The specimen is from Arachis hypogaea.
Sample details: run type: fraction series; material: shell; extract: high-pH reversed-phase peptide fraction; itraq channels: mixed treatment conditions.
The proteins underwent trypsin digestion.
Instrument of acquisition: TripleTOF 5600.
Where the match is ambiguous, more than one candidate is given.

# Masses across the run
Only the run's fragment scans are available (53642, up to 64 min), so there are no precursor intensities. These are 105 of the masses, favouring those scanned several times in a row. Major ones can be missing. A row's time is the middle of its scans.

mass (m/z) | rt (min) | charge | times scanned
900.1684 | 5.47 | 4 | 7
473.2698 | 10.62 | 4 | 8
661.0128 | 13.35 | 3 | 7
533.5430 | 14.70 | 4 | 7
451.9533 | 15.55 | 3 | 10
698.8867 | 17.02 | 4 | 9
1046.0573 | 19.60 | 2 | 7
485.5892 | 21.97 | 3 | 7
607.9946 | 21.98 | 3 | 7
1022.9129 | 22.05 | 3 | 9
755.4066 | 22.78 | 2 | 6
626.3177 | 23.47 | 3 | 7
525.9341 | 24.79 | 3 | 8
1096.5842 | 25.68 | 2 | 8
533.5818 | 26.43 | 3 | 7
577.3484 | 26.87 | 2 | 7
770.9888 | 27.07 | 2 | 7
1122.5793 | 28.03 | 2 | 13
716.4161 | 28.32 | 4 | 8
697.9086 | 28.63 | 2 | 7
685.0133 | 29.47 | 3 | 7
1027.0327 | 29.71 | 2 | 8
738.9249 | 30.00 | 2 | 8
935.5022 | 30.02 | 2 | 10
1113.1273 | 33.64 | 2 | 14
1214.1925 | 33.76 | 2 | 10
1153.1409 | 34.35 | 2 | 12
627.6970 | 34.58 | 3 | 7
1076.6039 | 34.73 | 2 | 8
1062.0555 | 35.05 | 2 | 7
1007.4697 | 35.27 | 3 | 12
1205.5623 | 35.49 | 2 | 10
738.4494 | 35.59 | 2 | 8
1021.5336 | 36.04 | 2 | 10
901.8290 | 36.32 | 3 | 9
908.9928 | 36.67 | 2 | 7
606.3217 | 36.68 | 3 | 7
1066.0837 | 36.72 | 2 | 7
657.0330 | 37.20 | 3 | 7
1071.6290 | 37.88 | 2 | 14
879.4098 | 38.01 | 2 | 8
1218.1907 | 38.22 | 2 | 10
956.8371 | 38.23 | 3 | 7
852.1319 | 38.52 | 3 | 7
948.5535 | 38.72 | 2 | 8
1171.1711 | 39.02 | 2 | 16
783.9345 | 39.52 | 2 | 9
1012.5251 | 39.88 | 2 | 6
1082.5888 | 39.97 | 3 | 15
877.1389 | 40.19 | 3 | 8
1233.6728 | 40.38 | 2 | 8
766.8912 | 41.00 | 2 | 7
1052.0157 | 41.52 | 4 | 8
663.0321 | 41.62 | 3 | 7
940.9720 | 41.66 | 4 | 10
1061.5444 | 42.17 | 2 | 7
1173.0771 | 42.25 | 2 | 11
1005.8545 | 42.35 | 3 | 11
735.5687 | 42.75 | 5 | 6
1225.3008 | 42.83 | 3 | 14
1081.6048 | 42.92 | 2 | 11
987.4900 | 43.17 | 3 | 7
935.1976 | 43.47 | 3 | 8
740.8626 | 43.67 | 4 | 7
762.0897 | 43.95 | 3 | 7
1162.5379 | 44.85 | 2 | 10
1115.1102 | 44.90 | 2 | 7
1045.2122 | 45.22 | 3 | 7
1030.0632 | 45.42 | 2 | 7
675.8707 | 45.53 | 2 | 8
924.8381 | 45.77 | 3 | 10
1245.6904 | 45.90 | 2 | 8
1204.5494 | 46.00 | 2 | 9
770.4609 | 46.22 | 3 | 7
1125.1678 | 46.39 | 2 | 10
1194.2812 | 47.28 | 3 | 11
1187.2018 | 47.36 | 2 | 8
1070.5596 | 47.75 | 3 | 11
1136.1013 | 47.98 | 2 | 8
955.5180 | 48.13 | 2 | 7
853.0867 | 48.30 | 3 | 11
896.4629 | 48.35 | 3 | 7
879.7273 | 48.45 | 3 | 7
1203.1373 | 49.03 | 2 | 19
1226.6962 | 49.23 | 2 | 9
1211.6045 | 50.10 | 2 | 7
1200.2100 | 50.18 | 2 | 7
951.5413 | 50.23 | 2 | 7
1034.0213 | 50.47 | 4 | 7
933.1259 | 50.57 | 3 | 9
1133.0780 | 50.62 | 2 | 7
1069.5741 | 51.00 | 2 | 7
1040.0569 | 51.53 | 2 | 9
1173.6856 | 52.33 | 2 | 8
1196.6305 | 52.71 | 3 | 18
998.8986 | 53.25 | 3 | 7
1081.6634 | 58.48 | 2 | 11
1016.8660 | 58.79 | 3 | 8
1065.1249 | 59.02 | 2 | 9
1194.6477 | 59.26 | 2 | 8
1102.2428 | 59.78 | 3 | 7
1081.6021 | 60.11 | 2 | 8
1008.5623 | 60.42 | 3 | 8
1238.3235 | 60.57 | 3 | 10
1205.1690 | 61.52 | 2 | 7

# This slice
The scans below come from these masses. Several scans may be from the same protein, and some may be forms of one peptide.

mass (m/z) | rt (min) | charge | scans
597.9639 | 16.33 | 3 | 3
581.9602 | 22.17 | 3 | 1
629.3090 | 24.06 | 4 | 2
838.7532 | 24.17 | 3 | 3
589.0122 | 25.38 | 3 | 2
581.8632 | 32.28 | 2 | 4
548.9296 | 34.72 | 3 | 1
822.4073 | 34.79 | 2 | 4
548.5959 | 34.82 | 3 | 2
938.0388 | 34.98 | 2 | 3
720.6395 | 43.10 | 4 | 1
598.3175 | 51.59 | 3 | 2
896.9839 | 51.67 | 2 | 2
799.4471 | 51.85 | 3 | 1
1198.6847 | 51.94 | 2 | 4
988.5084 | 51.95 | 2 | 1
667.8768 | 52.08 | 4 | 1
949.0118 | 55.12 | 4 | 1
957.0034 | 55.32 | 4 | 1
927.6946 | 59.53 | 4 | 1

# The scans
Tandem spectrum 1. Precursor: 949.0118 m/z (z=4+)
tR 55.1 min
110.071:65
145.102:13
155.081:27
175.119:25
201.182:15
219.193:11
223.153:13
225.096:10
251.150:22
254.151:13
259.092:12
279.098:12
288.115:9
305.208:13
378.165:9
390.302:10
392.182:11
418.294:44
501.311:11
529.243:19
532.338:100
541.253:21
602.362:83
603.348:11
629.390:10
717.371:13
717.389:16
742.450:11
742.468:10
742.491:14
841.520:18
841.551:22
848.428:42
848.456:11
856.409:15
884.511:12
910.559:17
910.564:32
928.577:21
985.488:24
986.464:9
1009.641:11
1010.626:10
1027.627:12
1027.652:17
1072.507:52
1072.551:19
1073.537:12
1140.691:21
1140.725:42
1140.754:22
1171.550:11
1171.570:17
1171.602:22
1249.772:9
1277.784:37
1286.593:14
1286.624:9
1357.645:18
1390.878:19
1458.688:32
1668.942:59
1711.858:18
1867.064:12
Call: (itraq8)-INPLVSVLHLYDVVNTPGVTADVSHMDTGAVVR
How sure: 0.99
Protein: a variant or close relative of Malate dehydrogenase (Ahy_B05g079758, A0A444ZAV9)
Peak assignments: y1+ 175.12, y5+ 501.31, y6+ 602.36, y7+ 717.39, y8+ 848.43, y9+ 985.49, y10+ 1072.51, y11+ 1171.60, y12+ 1286.62, y13+ 1357.65, y14+ 1458.69, y17+ 1711.86, y17++ 856.41, b1+ 418.29, b2+ 532.34, b3+ 629.39, b4+ 742.47, b5+ 841.55, b6+ 928.58, b7+ 1027.65, b8+ 1140.73, b9+ 1277.78, b10+ 1390.88, b12+ 1668.94, b13++ 884.51, b14+ 1867.06, b6-H2O+ 910.56, b7-H2O+ 1009.64, b7-NH3+ 1010.63, a1+ 390.30, int(PG) 155.08, int(LH-CO) 223.15, int(SH) 225.10, int(LH) 251.15, int(PGV) 254.15, int(YD) 279.10, int(YDV) 378.17, int(LYD) 392.18, imm. H 110.07

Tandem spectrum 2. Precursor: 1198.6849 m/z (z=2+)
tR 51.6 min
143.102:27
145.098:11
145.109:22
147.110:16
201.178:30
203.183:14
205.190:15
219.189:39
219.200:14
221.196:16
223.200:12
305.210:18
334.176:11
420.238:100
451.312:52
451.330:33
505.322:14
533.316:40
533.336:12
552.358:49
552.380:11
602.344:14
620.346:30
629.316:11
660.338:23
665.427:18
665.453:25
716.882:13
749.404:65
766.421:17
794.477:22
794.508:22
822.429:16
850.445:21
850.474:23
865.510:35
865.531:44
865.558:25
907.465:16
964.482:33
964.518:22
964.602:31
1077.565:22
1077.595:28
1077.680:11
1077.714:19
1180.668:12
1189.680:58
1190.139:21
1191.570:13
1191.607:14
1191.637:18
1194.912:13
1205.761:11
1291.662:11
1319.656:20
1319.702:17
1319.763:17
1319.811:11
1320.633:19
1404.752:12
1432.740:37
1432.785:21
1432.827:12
Call: (itraq8)-DLSETGGLNQLVAELTK(itraq8)
How sure: 0.99
Protein: Delta-1-pyrroline-5-carboxylate synthase (Ahy_B04g072623, A0A444ZNE3)
Peak assignments: y1+ 451.31, y2+ 552.36, y3+ 665.45, y4+ 794.51, y5+ 865.53, y6+ 964.60, y7+ 1077.68, y8+ 1205.76, y9+ 1319.76, b1+ 420.24, b2+ 533.32, b3+ 620.35, b4+ 749.40, b5+ 850.45, b6+ 907.47, b7+ 964.48, b8+ 1077.57, b9+ 1191.61, b10+ 1319.66, b11+ 1432.74, b3-H2O+ 602.34, a2+ 505.32, a11+ 1404.75, p-H2O++ 1189.68, p-NH3++ 1190.14, intact tag 305.21

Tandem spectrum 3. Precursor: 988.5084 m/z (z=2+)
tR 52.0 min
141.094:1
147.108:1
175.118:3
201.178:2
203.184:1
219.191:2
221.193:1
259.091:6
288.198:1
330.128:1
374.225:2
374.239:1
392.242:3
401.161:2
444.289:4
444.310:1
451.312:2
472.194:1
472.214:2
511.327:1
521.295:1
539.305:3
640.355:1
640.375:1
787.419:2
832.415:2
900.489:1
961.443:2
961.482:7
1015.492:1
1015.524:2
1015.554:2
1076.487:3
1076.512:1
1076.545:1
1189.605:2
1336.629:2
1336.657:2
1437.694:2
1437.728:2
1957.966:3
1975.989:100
Call: (itraq8)-SFTFIDEC(cam)VEGVLR
How sure: 0.99
Protein: NAD-dependent epimerase/dehydratase domain-containing protein (Ahy_A06g027525, A0A445CNY6)
Peak assignments: y1+ 175.12, y2+ 288.20, y4+ 444.29, y7+ 832.42, y8+ 961.48, y9+ 1076.51, y10+ 1189.61, y11+ 1336.66, y12+ 1437.69, b1+ 392.24, b2+ 539.31, b3+ 640.36, b4+ 787.42, b5+ 900.49, b6+ 1015.55, b2-H2O+ 521.30, a2+ 511.33, p+ 1975.99

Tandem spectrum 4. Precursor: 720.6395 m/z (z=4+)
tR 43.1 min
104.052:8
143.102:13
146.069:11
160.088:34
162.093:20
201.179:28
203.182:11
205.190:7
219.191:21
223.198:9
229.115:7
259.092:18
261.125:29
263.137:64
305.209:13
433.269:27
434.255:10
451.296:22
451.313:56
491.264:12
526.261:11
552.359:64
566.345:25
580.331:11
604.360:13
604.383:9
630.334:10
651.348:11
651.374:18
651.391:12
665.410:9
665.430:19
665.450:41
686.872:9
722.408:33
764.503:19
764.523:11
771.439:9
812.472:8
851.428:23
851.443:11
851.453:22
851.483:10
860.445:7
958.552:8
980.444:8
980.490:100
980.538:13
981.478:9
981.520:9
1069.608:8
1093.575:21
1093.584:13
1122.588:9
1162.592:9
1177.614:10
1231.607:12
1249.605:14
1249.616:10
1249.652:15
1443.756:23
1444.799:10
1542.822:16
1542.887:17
Call: (itraq8)-FISVENQHLAVPEAIDFVDK(itraq8)
How sure: 0.90
Protein: Casein kinase II subunit alpha (Ahy_Scaffold1g106987, A0A444WU11)
Peak assignments: y1+ 451.31, y2+ 566.35, y3+ 665.41, y4+ 812.47, b7+ 1122.59, b8++ 630.33, b9++ 686.87, b10+ 1443.76, b10++ 722.41, b11+ 1542.89, intact tag 305.21
Probable second peptide in the scan: (itraq8)-QFAAEEISSMVLTK(itraq8) (3+), giving y2+ 552.36, b3+ 651.37, y3+ 665.45, b5+ 851.45, b6+ 980.49, b7+ 1093.58

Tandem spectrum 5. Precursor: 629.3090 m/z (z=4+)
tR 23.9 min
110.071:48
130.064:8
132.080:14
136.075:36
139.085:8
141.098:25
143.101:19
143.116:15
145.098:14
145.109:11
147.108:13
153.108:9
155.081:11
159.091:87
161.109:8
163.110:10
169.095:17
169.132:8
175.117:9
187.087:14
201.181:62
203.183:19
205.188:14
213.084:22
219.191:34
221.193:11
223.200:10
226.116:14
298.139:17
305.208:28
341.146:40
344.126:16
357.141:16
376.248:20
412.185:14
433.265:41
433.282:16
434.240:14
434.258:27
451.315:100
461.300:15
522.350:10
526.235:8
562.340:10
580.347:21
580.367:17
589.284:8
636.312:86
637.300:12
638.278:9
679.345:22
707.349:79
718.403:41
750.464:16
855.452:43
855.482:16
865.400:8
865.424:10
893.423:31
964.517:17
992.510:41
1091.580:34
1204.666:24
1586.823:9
Call: (itraq8)-ESDAWPAEPQDAYGLEK(itraq8)
How sure: 0.90
Protein: NAD-dependent epimerase/dehydratase domain-containing protein (Ahy_A06g027525, A0A445CNY6)
Peak assignments: y1+ 451.32, y2+ 580.37, y4+ 750.46, b1+ 434.26, b3+ 636.31, b4+ 707.35, b5+ 893.42, y2-H2O+ 562.34, int(PAE) 298.14, int(PQD) 341.15, int(PAEPQD) 638.28, imm. Y 136.08, imm. W 159.09

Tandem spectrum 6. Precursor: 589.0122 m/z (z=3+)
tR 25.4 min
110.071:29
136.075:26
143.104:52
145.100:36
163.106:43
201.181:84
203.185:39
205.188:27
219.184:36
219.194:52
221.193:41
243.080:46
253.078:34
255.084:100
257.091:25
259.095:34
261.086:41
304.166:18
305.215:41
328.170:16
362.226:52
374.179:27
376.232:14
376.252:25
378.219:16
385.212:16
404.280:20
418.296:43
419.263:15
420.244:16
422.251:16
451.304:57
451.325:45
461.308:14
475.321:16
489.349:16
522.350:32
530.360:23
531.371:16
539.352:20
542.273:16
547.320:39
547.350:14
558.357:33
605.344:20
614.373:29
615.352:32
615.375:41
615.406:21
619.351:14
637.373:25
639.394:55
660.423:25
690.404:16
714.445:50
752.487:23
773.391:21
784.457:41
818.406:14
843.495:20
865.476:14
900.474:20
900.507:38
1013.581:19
Call: (itraq8)-GPVGVEGLLTSK(itraq8)
How sure: 0.99
Protein: Delta-1-pyrroline-5-carboxylate synthase (Ahy_B04g072623, A0A444ZNE3)
Peak assignments: y1+ 451.33, y3+ 639.39, y4+ 752.49, b3+ 558.36, b4+ 615.38, b5+ 714.45, b6+ 843.50, b7+ 900.51, b8+ 1013.58, a3+ 530.36, intact tag 305.22

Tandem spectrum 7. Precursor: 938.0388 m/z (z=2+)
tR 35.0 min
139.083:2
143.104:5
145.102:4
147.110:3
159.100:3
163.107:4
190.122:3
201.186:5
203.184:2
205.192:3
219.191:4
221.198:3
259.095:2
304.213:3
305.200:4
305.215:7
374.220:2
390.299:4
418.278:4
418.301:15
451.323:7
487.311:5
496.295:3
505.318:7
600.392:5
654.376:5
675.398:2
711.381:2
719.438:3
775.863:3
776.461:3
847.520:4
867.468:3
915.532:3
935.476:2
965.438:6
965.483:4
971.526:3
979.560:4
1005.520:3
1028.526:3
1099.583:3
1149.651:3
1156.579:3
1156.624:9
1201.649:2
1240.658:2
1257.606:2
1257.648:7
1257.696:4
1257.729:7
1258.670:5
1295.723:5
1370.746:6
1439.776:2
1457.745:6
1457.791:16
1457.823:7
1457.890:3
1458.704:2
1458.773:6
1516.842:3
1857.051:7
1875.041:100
Call: (itraq8)-ISITGAGGFIASHIAR
How sure: 0.99
Protein: NAD-dependent epimerase/dehydratase domain-containing protein (Ahy_A06g027525, A0A445CNY6)
Peak assignments: y4+ 496.30, y6+ 654.38, y9+ 971.53, y11+ 1099.58, y12+ 1156.62, y13+ 1257.65, y14+ 1370.75, y15+ 1457.79, b1+ 418.30, b6+ 847.52, b13+ 1516.84, y13-NH3+ 1240.66, y15-H2O+ 1439.78, b2-H2O+ 487.31, b3-H2O+ 600.39, a1+ 390.30, intact tag 305.22

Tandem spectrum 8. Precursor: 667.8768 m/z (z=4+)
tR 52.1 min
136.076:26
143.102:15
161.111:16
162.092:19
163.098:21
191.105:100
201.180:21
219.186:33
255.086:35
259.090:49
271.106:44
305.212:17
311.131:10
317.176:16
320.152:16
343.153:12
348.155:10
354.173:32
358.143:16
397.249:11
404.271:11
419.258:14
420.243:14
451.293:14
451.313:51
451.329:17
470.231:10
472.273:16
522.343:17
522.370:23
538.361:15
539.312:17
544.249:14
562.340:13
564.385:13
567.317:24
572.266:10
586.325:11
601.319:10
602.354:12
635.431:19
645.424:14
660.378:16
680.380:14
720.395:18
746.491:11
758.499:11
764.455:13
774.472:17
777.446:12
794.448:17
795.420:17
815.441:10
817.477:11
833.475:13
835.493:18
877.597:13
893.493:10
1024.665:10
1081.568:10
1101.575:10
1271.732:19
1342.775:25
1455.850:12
Call: unassigned

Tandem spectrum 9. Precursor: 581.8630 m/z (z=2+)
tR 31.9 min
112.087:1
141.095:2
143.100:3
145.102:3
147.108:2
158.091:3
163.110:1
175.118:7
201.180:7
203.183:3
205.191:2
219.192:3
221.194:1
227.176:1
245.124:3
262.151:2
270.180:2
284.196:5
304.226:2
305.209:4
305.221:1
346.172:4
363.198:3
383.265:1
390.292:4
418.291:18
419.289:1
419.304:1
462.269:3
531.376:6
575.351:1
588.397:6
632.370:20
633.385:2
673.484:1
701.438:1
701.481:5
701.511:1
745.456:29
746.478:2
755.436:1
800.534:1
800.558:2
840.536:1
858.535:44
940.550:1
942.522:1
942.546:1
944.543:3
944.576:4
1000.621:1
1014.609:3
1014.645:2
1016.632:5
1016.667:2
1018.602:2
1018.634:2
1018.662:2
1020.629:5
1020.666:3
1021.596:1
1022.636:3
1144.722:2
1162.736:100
Call: (itraq8)-LIGLVTSR
How sure: 0.99
Protein: Delta-1-pyrroline-5-carboxylate synthase (Ahy_B04g072623, A0A444ZNE3)
Peak assignments: y1+ 175.12, y2+ 262.15, y3+ 363.20, y4+ 462.27, y5+ 575.35, y6+ 632.37, y7+ 745.46, b1+ 418.29, b2+ 531.38, b3+ 588.40, b4+ 701.48, b5+ 800.56, y1-NH3+ 158.09, y2-NH3+ 245.12, y3-NH3+ 346.17, p+ 1162.74, int(GLV) 270.18, int(IGL) 284.20, int(IGLV) 383.27, imm. R-NH3 112.09

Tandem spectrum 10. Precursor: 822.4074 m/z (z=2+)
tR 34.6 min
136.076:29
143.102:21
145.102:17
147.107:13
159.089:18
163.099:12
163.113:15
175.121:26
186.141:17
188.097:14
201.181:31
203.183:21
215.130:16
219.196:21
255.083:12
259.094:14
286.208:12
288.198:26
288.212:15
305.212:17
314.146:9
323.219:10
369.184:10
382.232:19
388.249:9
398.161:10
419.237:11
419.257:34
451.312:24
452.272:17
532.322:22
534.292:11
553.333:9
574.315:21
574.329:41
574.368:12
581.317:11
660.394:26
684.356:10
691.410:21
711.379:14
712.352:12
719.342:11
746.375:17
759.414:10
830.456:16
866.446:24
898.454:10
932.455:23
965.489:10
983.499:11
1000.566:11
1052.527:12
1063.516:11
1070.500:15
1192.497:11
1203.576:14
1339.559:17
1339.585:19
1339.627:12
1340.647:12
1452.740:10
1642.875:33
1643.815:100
Call: (itraq8)-FEMWGDGLQTR
How sure: 0.99
Protein: NAD-dependent epimerase/dehydratase domain-containing protein (Ahy_A06g027525, A0A445CNY6)
Peak assignments: y1+ 175.12, y5+ 574.33, y7+ 746.38, y8+ 932.46, y9+ 1063.52, b2+ 581.32, b3+ 712.35, b4+ 898.45, b6+ 1070.50, a2+ 553.33, a3+ 684.36, p+ 1643.82, intact tag 305.21

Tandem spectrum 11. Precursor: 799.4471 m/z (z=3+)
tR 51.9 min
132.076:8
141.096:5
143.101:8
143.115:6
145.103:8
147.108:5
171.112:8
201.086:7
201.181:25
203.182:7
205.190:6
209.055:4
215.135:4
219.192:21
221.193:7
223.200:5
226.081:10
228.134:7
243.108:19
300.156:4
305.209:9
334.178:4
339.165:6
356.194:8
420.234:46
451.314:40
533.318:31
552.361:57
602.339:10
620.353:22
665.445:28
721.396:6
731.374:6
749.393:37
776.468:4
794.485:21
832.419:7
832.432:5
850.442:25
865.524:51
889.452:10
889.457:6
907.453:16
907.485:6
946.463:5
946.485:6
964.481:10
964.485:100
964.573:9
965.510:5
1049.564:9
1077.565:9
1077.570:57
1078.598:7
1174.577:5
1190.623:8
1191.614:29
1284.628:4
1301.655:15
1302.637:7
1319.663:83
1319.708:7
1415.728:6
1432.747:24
The same neutral mass as scan 2, in a different charge state and at about the same time. The peaks in common include that scan's b8+, b9+, b10+, b11+, y1+, y2+, y3+ and y5+.
Call: (itraq8)-DLSETGGLNQLVAELTK(itraq8)
How sure: 0.99
Protein: Delta-1-pyrroline-5-carboxylate synthase (Ahy_B04g072623, A0A444ZNE3)
Peak assignments: y1+ 451.31, y2+ 552.36, y3+ 665.45, y4+ 794.49, y5+ 865.52, b1+ 420.23, b2+ 533.32, b3+ 620.35, b4+ 749.39, b5+ 850.44, b6+ 907.45, b7+ 964.49, b8+ 1077.57, b9+ 1191.61, b10+ 1319.66, b11+ 1432.75, y4-H2O+ 776.47, b3-H2O+ 602.34, b4-H2O+ 731.37, b5-H2O+ 832.43, b6-H2O+ 889.46, b7-H2O+ 946.49, b9-NH3+ 1174.58, b10-H2O+ 1301.66, b10-NH3+ 1302.64, b11-NH3+ 1415.73, a4+ 721.40, a8+ 1049.56, int(GL-CO) 143.12, int(GL) 171.11, int(AE) 201.09, int(LT) 215.14, int(LN) 228.13, int(NQ) 243.11, int(VAE) 300.16, intact tag 305.21

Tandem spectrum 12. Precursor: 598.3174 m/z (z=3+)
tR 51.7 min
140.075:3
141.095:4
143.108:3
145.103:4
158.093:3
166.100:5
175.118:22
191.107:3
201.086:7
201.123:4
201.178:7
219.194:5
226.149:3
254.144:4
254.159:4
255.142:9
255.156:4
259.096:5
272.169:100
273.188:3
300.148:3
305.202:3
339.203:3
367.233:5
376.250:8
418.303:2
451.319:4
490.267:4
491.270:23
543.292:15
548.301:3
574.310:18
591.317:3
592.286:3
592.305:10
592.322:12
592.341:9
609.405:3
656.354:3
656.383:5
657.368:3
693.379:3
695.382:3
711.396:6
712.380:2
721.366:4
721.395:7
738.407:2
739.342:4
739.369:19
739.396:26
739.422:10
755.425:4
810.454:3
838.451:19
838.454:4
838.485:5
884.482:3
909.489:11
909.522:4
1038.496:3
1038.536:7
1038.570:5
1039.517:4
Call: (itraq8)-AN(deam)TFVAEVLGVDPR
How sure: 0.99
Protein: Malate dehydrogenase (Ahy_B05g079758, A0A444ZAV9)
Peak assignments: y1+ 175.12, y2+ 272.17, y5+ 543.29, y6+ 656.38, y8+ 884.48, b1+ 376.25, b2+ 491.27, b3+ 592.32, b4+ 739.40, b5+ 838.45, b6+ 909.49, b7+ 1038.54, y1-NH3+ 158.09, y2-H2O+ 254.16, y2-NH3+ 255.14, y7-NH3+ 738.41, b3-H2O+ 574.31, b4-H2O+ 721.40, a4+ 711.40, int(AE) 201.09

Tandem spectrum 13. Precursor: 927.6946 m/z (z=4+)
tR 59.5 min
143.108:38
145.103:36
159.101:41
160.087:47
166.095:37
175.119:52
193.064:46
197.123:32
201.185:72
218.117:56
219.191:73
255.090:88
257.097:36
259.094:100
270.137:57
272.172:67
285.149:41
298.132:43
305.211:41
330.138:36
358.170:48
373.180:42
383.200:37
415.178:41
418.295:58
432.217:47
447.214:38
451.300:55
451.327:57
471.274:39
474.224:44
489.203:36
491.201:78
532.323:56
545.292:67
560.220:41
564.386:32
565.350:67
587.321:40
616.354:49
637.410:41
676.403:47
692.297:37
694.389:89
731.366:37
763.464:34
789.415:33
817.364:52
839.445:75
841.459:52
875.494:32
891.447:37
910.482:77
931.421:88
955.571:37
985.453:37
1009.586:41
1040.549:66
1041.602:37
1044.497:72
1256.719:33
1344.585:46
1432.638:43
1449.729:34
Call: SDFRDPVNIGSDEMVSMNEMAEIVLSFENK(itraq8)
How sure: 0.60
Could also be: anything else [0.40]
Protein: NAD-dependent epimerase/dehydratase domain-containing protein (Ahy_A06g027525, A0A445CNY6), if the peptide is right
Peak assignments: y1+ 451.33, y2+ 565.35, y3+ 694.39, y4+ 841.46, y6+ 1041.60, b7+ 817.36, b8+ 931.42, b9+ 1044.50, b13+ 1432.64, y3-H2O+ 676.40, y5-H2O+ 910.48, b4-NH3+ 489.20, intact tag 305.21

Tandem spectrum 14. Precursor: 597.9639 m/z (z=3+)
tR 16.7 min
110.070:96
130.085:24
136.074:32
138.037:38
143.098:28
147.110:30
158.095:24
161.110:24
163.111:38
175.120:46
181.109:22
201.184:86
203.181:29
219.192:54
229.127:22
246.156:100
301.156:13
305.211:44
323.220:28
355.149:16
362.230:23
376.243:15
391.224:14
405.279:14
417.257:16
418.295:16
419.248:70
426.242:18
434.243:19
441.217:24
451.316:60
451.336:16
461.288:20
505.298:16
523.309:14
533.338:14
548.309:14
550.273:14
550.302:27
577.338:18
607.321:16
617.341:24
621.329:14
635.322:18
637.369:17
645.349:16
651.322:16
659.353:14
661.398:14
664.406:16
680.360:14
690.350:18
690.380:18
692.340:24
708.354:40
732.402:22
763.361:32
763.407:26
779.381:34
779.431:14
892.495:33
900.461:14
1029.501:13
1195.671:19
Call: (itraq8)-NMASAIHAYAPDAR
How sure: 0.99
Protein: Uncharacterized protein (Ahy_A07g034437, A0A445CBU8)
Peak assignments: y1+ 175.12, y2+ 246.16, y6+ 692.34, y7+ 763.36, b1+ 419.25, b2+ 550.30, b3+ 621.33, b4+ 708.35, b6+ 892.50, y1-NH3+ 158.10, y2-NH3+ 229.13, y4-NH3+ 441.22, b4-H2O+ 690.35, imm. H 110.07, imm. Y 136.07, intact tag 305.21

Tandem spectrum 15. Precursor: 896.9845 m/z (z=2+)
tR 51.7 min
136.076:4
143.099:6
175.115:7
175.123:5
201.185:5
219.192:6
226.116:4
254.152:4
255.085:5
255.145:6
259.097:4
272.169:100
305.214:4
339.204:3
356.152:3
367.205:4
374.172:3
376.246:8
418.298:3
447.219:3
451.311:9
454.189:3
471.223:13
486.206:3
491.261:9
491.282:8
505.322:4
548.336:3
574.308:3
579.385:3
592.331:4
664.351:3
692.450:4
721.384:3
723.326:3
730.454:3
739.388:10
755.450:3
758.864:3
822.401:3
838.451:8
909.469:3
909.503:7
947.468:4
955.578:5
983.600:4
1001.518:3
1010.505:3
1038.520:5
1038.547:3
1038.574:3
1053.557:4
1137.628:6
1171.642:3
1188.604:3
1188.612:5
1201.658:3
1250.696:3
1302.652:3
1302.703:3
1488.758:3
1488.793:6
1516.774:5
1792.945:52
The same neutral mass as scan 12, at another charge and at about the same time. Shared peaks include scan 12's b1+, b2+, b3+, b4+, b5+, b6+, b7+ and y2+.
Call: (itraq8)-AN(deam)TFVAEVLGVDPR
How sure: 0.99
Protein: Malate dehydrogenase (Ahy_B05g079758, A0A444ZAV9)
Peak assignments: y2+ 272.17, y7+ 755.45, y11+ 1201.66, y12+ 1302.70, b1+ 376.25, b2+ 491.28, b3+ 592.33, b4+ 739.39, b5+ 838.45, b6+ 909.50, b7+ 1038.55, b8+ 1137.63, b9+ 1250.70, y2-NH3+ 255.15, b3-H2O+ 574.31, b4-H2O+ 721.38, intact tag 305.21

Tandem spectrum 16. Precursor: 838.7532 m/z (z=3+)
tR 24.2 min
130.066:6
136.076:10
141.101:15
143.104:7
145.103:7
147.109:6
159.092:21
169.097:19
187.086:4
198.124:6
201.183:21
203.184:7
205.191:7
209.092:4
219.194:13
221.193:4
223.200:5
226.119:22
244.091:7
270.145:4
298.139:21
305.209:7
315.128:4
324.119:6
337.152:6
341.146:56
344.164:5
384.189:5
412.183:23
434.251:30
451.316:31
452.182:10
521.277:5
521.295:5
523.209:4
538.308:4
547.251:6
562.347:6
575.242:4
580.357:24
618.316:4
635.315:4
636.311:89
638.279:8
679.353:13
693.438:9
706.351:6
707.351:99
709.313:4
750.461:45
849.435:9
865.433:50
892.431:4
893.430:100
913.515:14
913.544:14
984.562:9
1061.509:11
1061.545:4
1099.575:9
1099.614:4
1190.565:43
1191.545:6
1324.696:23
The same neutral mass as scan 5, at another charge and at about the same time. Shared peaks include that scan's b1+, b3+, b4+, b5+, y1+, y2+ and y4+.
Call: (itraq8)-ESDAWPAEPQDAYGLEK(itraq8)
How sure: 0.99
Protein: NAD-dependent epimerase/dehydratase domain-containing protein (Ahy_A06g027525, A0A445CNY6)
Peak assignments: y1+ 451.32, y2+ 580.36, y3+ 693.44, y4+ 750.46, y5+ 913.52, y6+ 984.56, y7+ 1099.58, y9+ 1324.70, b1+ 434.25, b2+ 521.30, b3+ 636.31, b4+ 707.35, b5+ 893.43, b7+ 1061.51, b8+ 1190.57, y2-H2O+ 562.35, a4+ 679.35, a5+ 865.43, int(PA-CO) 141.10, int(PA) 169.10, int(PQ-CO) 198.12, int(PQ) 226.12, int(QD) 244.09, int(PAE) 298.14, int(QDA) 315.13, int(PQD) 341.15, int(PQDA) 412.18, int(PQDAY) 575.24, int(PAEPQD) 638.28, imm. Y 136.08, imm. W 159.09, intact tag 305.21

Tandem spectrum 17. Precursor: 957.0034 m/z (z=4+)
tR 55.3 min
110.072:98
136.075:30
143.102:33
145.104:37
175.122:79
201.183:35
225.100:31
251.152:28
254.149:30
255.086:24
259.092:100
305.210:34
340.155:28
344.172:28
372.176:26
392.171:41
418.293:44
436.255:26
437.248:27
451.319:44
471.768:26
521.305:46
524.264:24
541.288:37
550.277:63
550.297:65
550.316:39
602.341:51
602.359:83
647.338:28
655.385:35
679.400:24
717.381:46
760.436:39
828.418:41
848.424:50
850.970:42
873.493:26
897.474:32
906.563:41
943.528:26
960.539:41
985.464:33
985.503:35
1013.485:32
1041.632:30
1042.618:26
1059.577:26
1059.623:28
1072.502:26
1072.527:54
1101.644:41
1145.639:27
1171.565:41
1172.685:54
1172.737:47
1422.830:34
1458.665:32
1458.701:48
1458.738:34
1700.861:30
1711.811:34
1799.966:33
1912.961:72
Call: (itraq8)-MNPLISVLHLYDVVNTPGVTADVSHMDTGAVVR
How sure: 0.99
Protein: Malate dehydrogenase (Ahy_B05g079758, A0A444ZAV9)
Peak assignments: y1+ 175.12, y6+ 602.36, y7+ 717.38, y8+ 848.42, y9+ 985.50, y10+ 1072.53, y14+ 1458.70, y17+ 1711.81, y20++ 1013.49, b1+ 436.26, b2+ 550.30, b3+ 647.34, b4+ 760.44, b6+ 960.54, b7+ 1059.62, b8+ 1172.69, b9++ 655.39, b10+ 1422.83, b12++ 850.97, b6-NH3+ 943.53, int(PGV) 254.15, int(SVLH) 437.25, imm. H 110.07, imm. Y 136.08, intact tag 305.21

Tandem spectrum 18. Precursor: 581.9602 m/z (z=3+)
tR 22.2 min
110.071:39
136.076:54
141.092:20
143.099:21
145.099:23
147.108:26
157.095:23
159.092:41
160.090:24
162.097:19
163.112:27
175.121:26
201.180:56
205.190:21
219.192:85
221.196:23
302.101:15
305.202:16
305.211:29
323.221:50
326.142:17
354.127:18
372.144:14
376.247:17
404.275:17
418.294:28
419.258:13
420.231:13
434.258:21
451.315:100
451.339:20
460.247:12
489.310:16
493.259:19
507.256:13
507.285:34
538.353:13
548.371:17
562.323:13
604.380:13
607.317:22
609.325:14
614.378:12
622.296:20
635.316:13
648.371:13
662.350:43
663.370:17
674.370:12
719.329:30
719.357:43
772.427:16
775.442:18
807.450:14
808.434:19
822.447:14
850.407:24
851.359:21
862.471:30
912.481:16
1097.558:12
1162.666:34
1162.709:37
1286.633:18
Call: (itraq8)-NSFTGTIPENFGR
How sure: 0.90
Protein: Leucine-rich repeat-containing N-terminal plant-type domain-containing protein (Ahy_B03g067323, A0A445A6K1)
Peak assignments: y1+ 175.12, y4+ 493.26, y5+ 622.30, y6+ 719.36, b1+ 419.26, b6+ 912.48

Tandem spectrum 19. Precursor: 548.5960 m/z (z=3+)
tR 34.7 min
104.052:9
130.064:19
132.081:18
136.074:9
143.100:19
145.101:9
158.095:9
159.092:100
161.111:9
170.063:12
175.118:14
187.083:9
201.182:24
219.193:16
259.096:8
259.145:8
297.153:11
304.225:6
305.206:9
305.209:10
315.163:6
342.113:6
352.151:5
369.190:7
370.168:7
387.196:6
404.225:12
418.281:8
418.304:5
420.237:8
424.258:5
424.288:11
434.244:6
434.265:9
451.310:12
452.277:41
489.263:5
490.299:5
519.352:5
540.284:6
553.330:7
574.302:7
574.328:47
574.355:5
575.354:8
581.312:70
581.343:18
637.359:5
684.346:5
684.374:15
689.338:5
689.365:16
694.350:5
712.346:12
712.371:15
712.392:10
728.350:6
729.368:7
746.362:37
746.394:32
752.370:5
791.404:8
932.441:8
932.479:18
The same neutral mass as scan 10, in a different charge state and at about the same time. Recurring here: scan 10's b2+, y1+, y5+ and y8+.
Call: (itraq8)-FEMWGDGLQTR
How sure: 0.99
Protein: NAD-dependent epimerase/dehydratase domain-containing protein (Ahy_A06g027525, A0A445CNY6)
Peak assignments: y1+ 175.12, y3+ 404.23, y5+ 574.33, y6+ 689.37, y7+ 746.39, y8+ 932.44, b1+ 452.28, b2+ 581.31, b3+ 712.37, y1-NH3+ 158.10, y3-NH3+ 387.20, b3-H2O+ 694.35, a1+ 424.29, a2+ 553.33, a3+ 684.37, imm. M 104.05, imm. W 159.09, intact tag 305.21

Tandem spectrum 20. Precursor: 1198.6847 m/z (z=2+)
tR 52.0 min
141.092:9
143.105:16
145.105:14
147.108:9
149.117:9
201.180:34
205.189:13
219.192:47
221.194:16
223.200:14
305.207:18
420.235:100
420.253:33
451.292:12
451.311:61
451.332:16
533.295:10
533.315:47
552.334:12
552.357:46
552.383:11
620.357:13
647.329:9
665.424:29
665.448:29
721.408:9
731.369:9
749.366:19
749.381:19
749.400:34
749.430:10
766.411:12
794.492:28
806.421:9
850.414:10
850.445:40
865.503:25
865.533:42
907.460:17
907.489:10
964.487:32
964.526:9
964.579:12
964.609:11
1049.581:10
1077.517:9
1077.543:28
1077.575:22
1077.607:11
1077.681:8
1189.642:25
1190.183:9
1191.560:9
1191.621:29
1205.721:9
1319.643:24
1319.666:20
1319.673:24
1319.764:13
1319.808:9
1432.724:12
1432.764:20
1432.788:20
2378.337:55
The same precursor as scan 2 and at about the same time. The peaks in common include scan 2's y1+, y2+, y3+, y4+, y5+, y6+, y7+ and y9+.
Call: (itraq8)-DLSETGGLNQLVAELTK(itraq8)
How sure: 0.99
Protein: Delta-1-pyrroline-5-carboxylate synthase (Ahy_B04g072623, A0A444ZNE3)
Peak assignments: y1+ 451.31, y2+ 552.36, y3+ 665.45, y4+ 794.49, y5+ 865.53, y6+ 964.61, y7+ 1077.68, y8+ 1205.72, y9+ 1319.76, b1+ 420.24, b2+ 533.32, b3+ 620.36, b4+ 749.40, b5+ 850.45, b6+ 907.46, b7+ 964.49, b8+ 1077.58, b9+ 1191.62, b10+ 1319.67, b11+ 1432.76, a4+ 721.41, a8+ 1049.58, p-NH3++ 1190.18

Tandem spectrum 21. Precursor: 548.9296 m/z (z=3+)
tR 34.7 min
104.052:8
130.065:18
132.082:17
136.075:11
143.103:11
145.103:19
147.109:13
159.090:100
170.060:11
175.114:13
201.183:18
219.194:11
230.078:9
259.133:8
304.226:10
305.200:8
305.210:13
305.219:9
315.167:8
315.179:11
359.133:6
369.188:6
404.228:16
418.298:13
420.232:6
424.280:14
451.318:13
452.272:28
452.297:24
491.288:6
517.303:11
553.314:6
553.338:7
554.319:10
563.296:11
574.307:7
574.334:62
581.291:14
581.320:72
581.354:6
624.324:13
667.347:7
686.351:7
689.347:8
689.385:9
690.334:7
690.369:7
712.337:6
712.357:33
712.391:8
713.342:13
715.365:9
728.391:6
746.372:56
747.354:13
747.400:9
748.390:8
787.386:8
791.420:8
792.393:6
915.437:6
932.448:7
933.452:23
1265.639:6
Call: (itraq8)-FEMWGDGLQTR isolated at M+1
How sure: 0.90
Protein: NAD-dependent epimerase/dehydratase domain-containing protein (Ahy_A06g027525, A0A445CNY6)
Peak assignments: y1+ 175.11, y3+ 404.23, y4+ 517.30, y5+ 574.33, y6+ 689.35, y7+ 746.37, y8+ 932.45, b1+ 452.27, b2+ 581.32, b3+ 712.36, y2-NH3+ 259.13, y8-NH3+ 915.44, b2-H2O+ 563.30, a1+ 424.28, a2+ 553.31, int(WGD) 359.13, imm. M 104.05, imm. W 159.09, intact tag 305.21, a2+ M+1 554.32, y8+ M+1 933.45

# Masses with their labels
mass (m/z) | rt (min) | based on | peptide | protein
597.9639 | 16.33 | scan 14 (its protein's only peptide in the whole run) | (itraq8)-NMASAIHAYAPDAR | Uncharacterized protein (A0A445CBU8) (rests on one peptide)
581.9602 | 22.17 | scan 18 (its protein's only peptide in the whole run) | (itraq8)-NSFTGTIPENFGR | Leucine-rich repeat-containing N-terminal plant-type domain-containing protein (A0A445A6K1) (rests on one peptide)
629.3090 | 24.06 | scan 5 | (itraq8)-ESDAWPAEPQDAYGLEK(itraq8) | NAD-dependent epimerase/dehydratase domain-containing protein (A0A445CNY6)
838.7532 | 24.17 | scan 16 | (itraq8)-ESDAWPAEPQDAYGLEK(itraq8) | NAD-dependent epimerase/dehydratase domain-containing protein (A0A445CNY6)
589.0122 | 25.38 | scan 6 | (itraq8)-GPVGVEGLLTSK(itraq8) | Delta-1-pyrroline-5-carboxylate synthase (A0A444ZNE3)
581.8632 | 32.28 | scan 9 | (itraq8)-LIGLVTSR | Delta-1-pyrroline-5-carboxylate synthase (A0A444ZNE3)
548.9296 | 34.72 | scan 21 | (itraq8)-FEMWGDGLQTR isolated at M+1 | NAD-dependent epimerase/dehydratase domain-containing protein (A0A445CNY6)
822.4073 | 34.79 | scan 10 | (itraq8)-FEMWGDGLQTR | NAD-dependent epimerase/dehydratase domain-containing protein (A0A445CNY6)
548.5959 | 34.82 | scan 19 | (itraq8)-FEMWGDGLQTR | NAD-dependent epimerase/dehydratase domain-containing protein (A0A445CNY6)
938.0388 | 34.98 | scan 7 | (itraq8)-ISITGAGGFIASHIAR | NAD-dependent epimerase/dehydratase domain-containing protein (A0A445CNY6)
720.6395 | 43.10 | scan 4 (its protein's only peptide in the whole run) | (itraq8)-FISVENQHLAVPEAIDFVDK(itraq8) | Casein kinase II subunit alpha (A0A444WU11) (rests on one peptide)
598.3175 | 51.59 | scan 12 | (itraq8)-AN(deam)TFVAEVLGVDPR | Malate dehydrogenase (A0A444ZAV9)
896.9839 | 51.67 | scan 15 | (itraq8)-AN(deam)TFVAEVLGVDPR | Malate dehydrogenase (A0A444ZAV9)
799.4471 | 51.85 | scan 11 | (itraq8)-DLSETGGLNQLVAELTK(itraq8) | Delta-1-pyrroline-5-carboxylate synthase (A0A444ZNE3)
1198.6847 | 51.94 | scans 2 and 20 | (itraq8)-DLSETGGLNQLVAELTK(itraq8) | Delta-1-pyrroline-5-carboxylate synthase (A0A444ZNE3)
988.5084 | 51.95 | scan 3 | (itraq8)-SFTFIDEC(cam)VEGVLR | NAD-dependent epimerase/dehydratase domain-containing protein (A0A445CNY6)
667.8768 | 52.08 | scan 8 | unknown | -
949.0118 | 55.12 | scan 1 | (itraq8)-INPLVSVLHLYDVVNTPGVTADVSHMDTGAVVR | a variant or close relative of Malate dehydrogenase (A0A444ZAV9)
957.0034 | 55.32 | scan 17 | (itraq8)-MNPLISVLHLYDVVNTPGVTADVSHMDTGAVVR | Malate dehydrogenase (A0A444ZAV9)
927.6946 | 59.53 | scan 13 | SDFRDPVNIGSDEMVSMNEMAEIVLSFENK(itraq8) (uncertain) | NAD-dependent epimerase/dehydratase domain-containing protein (A0A445CNY6), if the peptide is right

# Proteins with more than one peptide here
- Scans 1, 12, 15 and 17: 3 peptides of Malate dehydrogenase (Ahy_B05g079758, A0A444ZAV9) or of its close relatives.
- Scans 2, 6, 9, 11 and 20: 3 peptides of Delta-1-pyrroline-5-carboxylate synthase (Ahy_B04g072623, A0A444ZNE3). These scans cover residues 502-509, 592-608 and 717-728 of its 755 residues.
- Scans 3, 5, 7, 10, 16, 19 and 21: 4 peptides of NAD-dependent epimerase/dehydratase domain-containing protein (Ahy_A06g027525, A0A445CNY6). These scans cover residues 30-45, 161-177 and 232-256 of its 376 residues. Scan 13 may belong here too.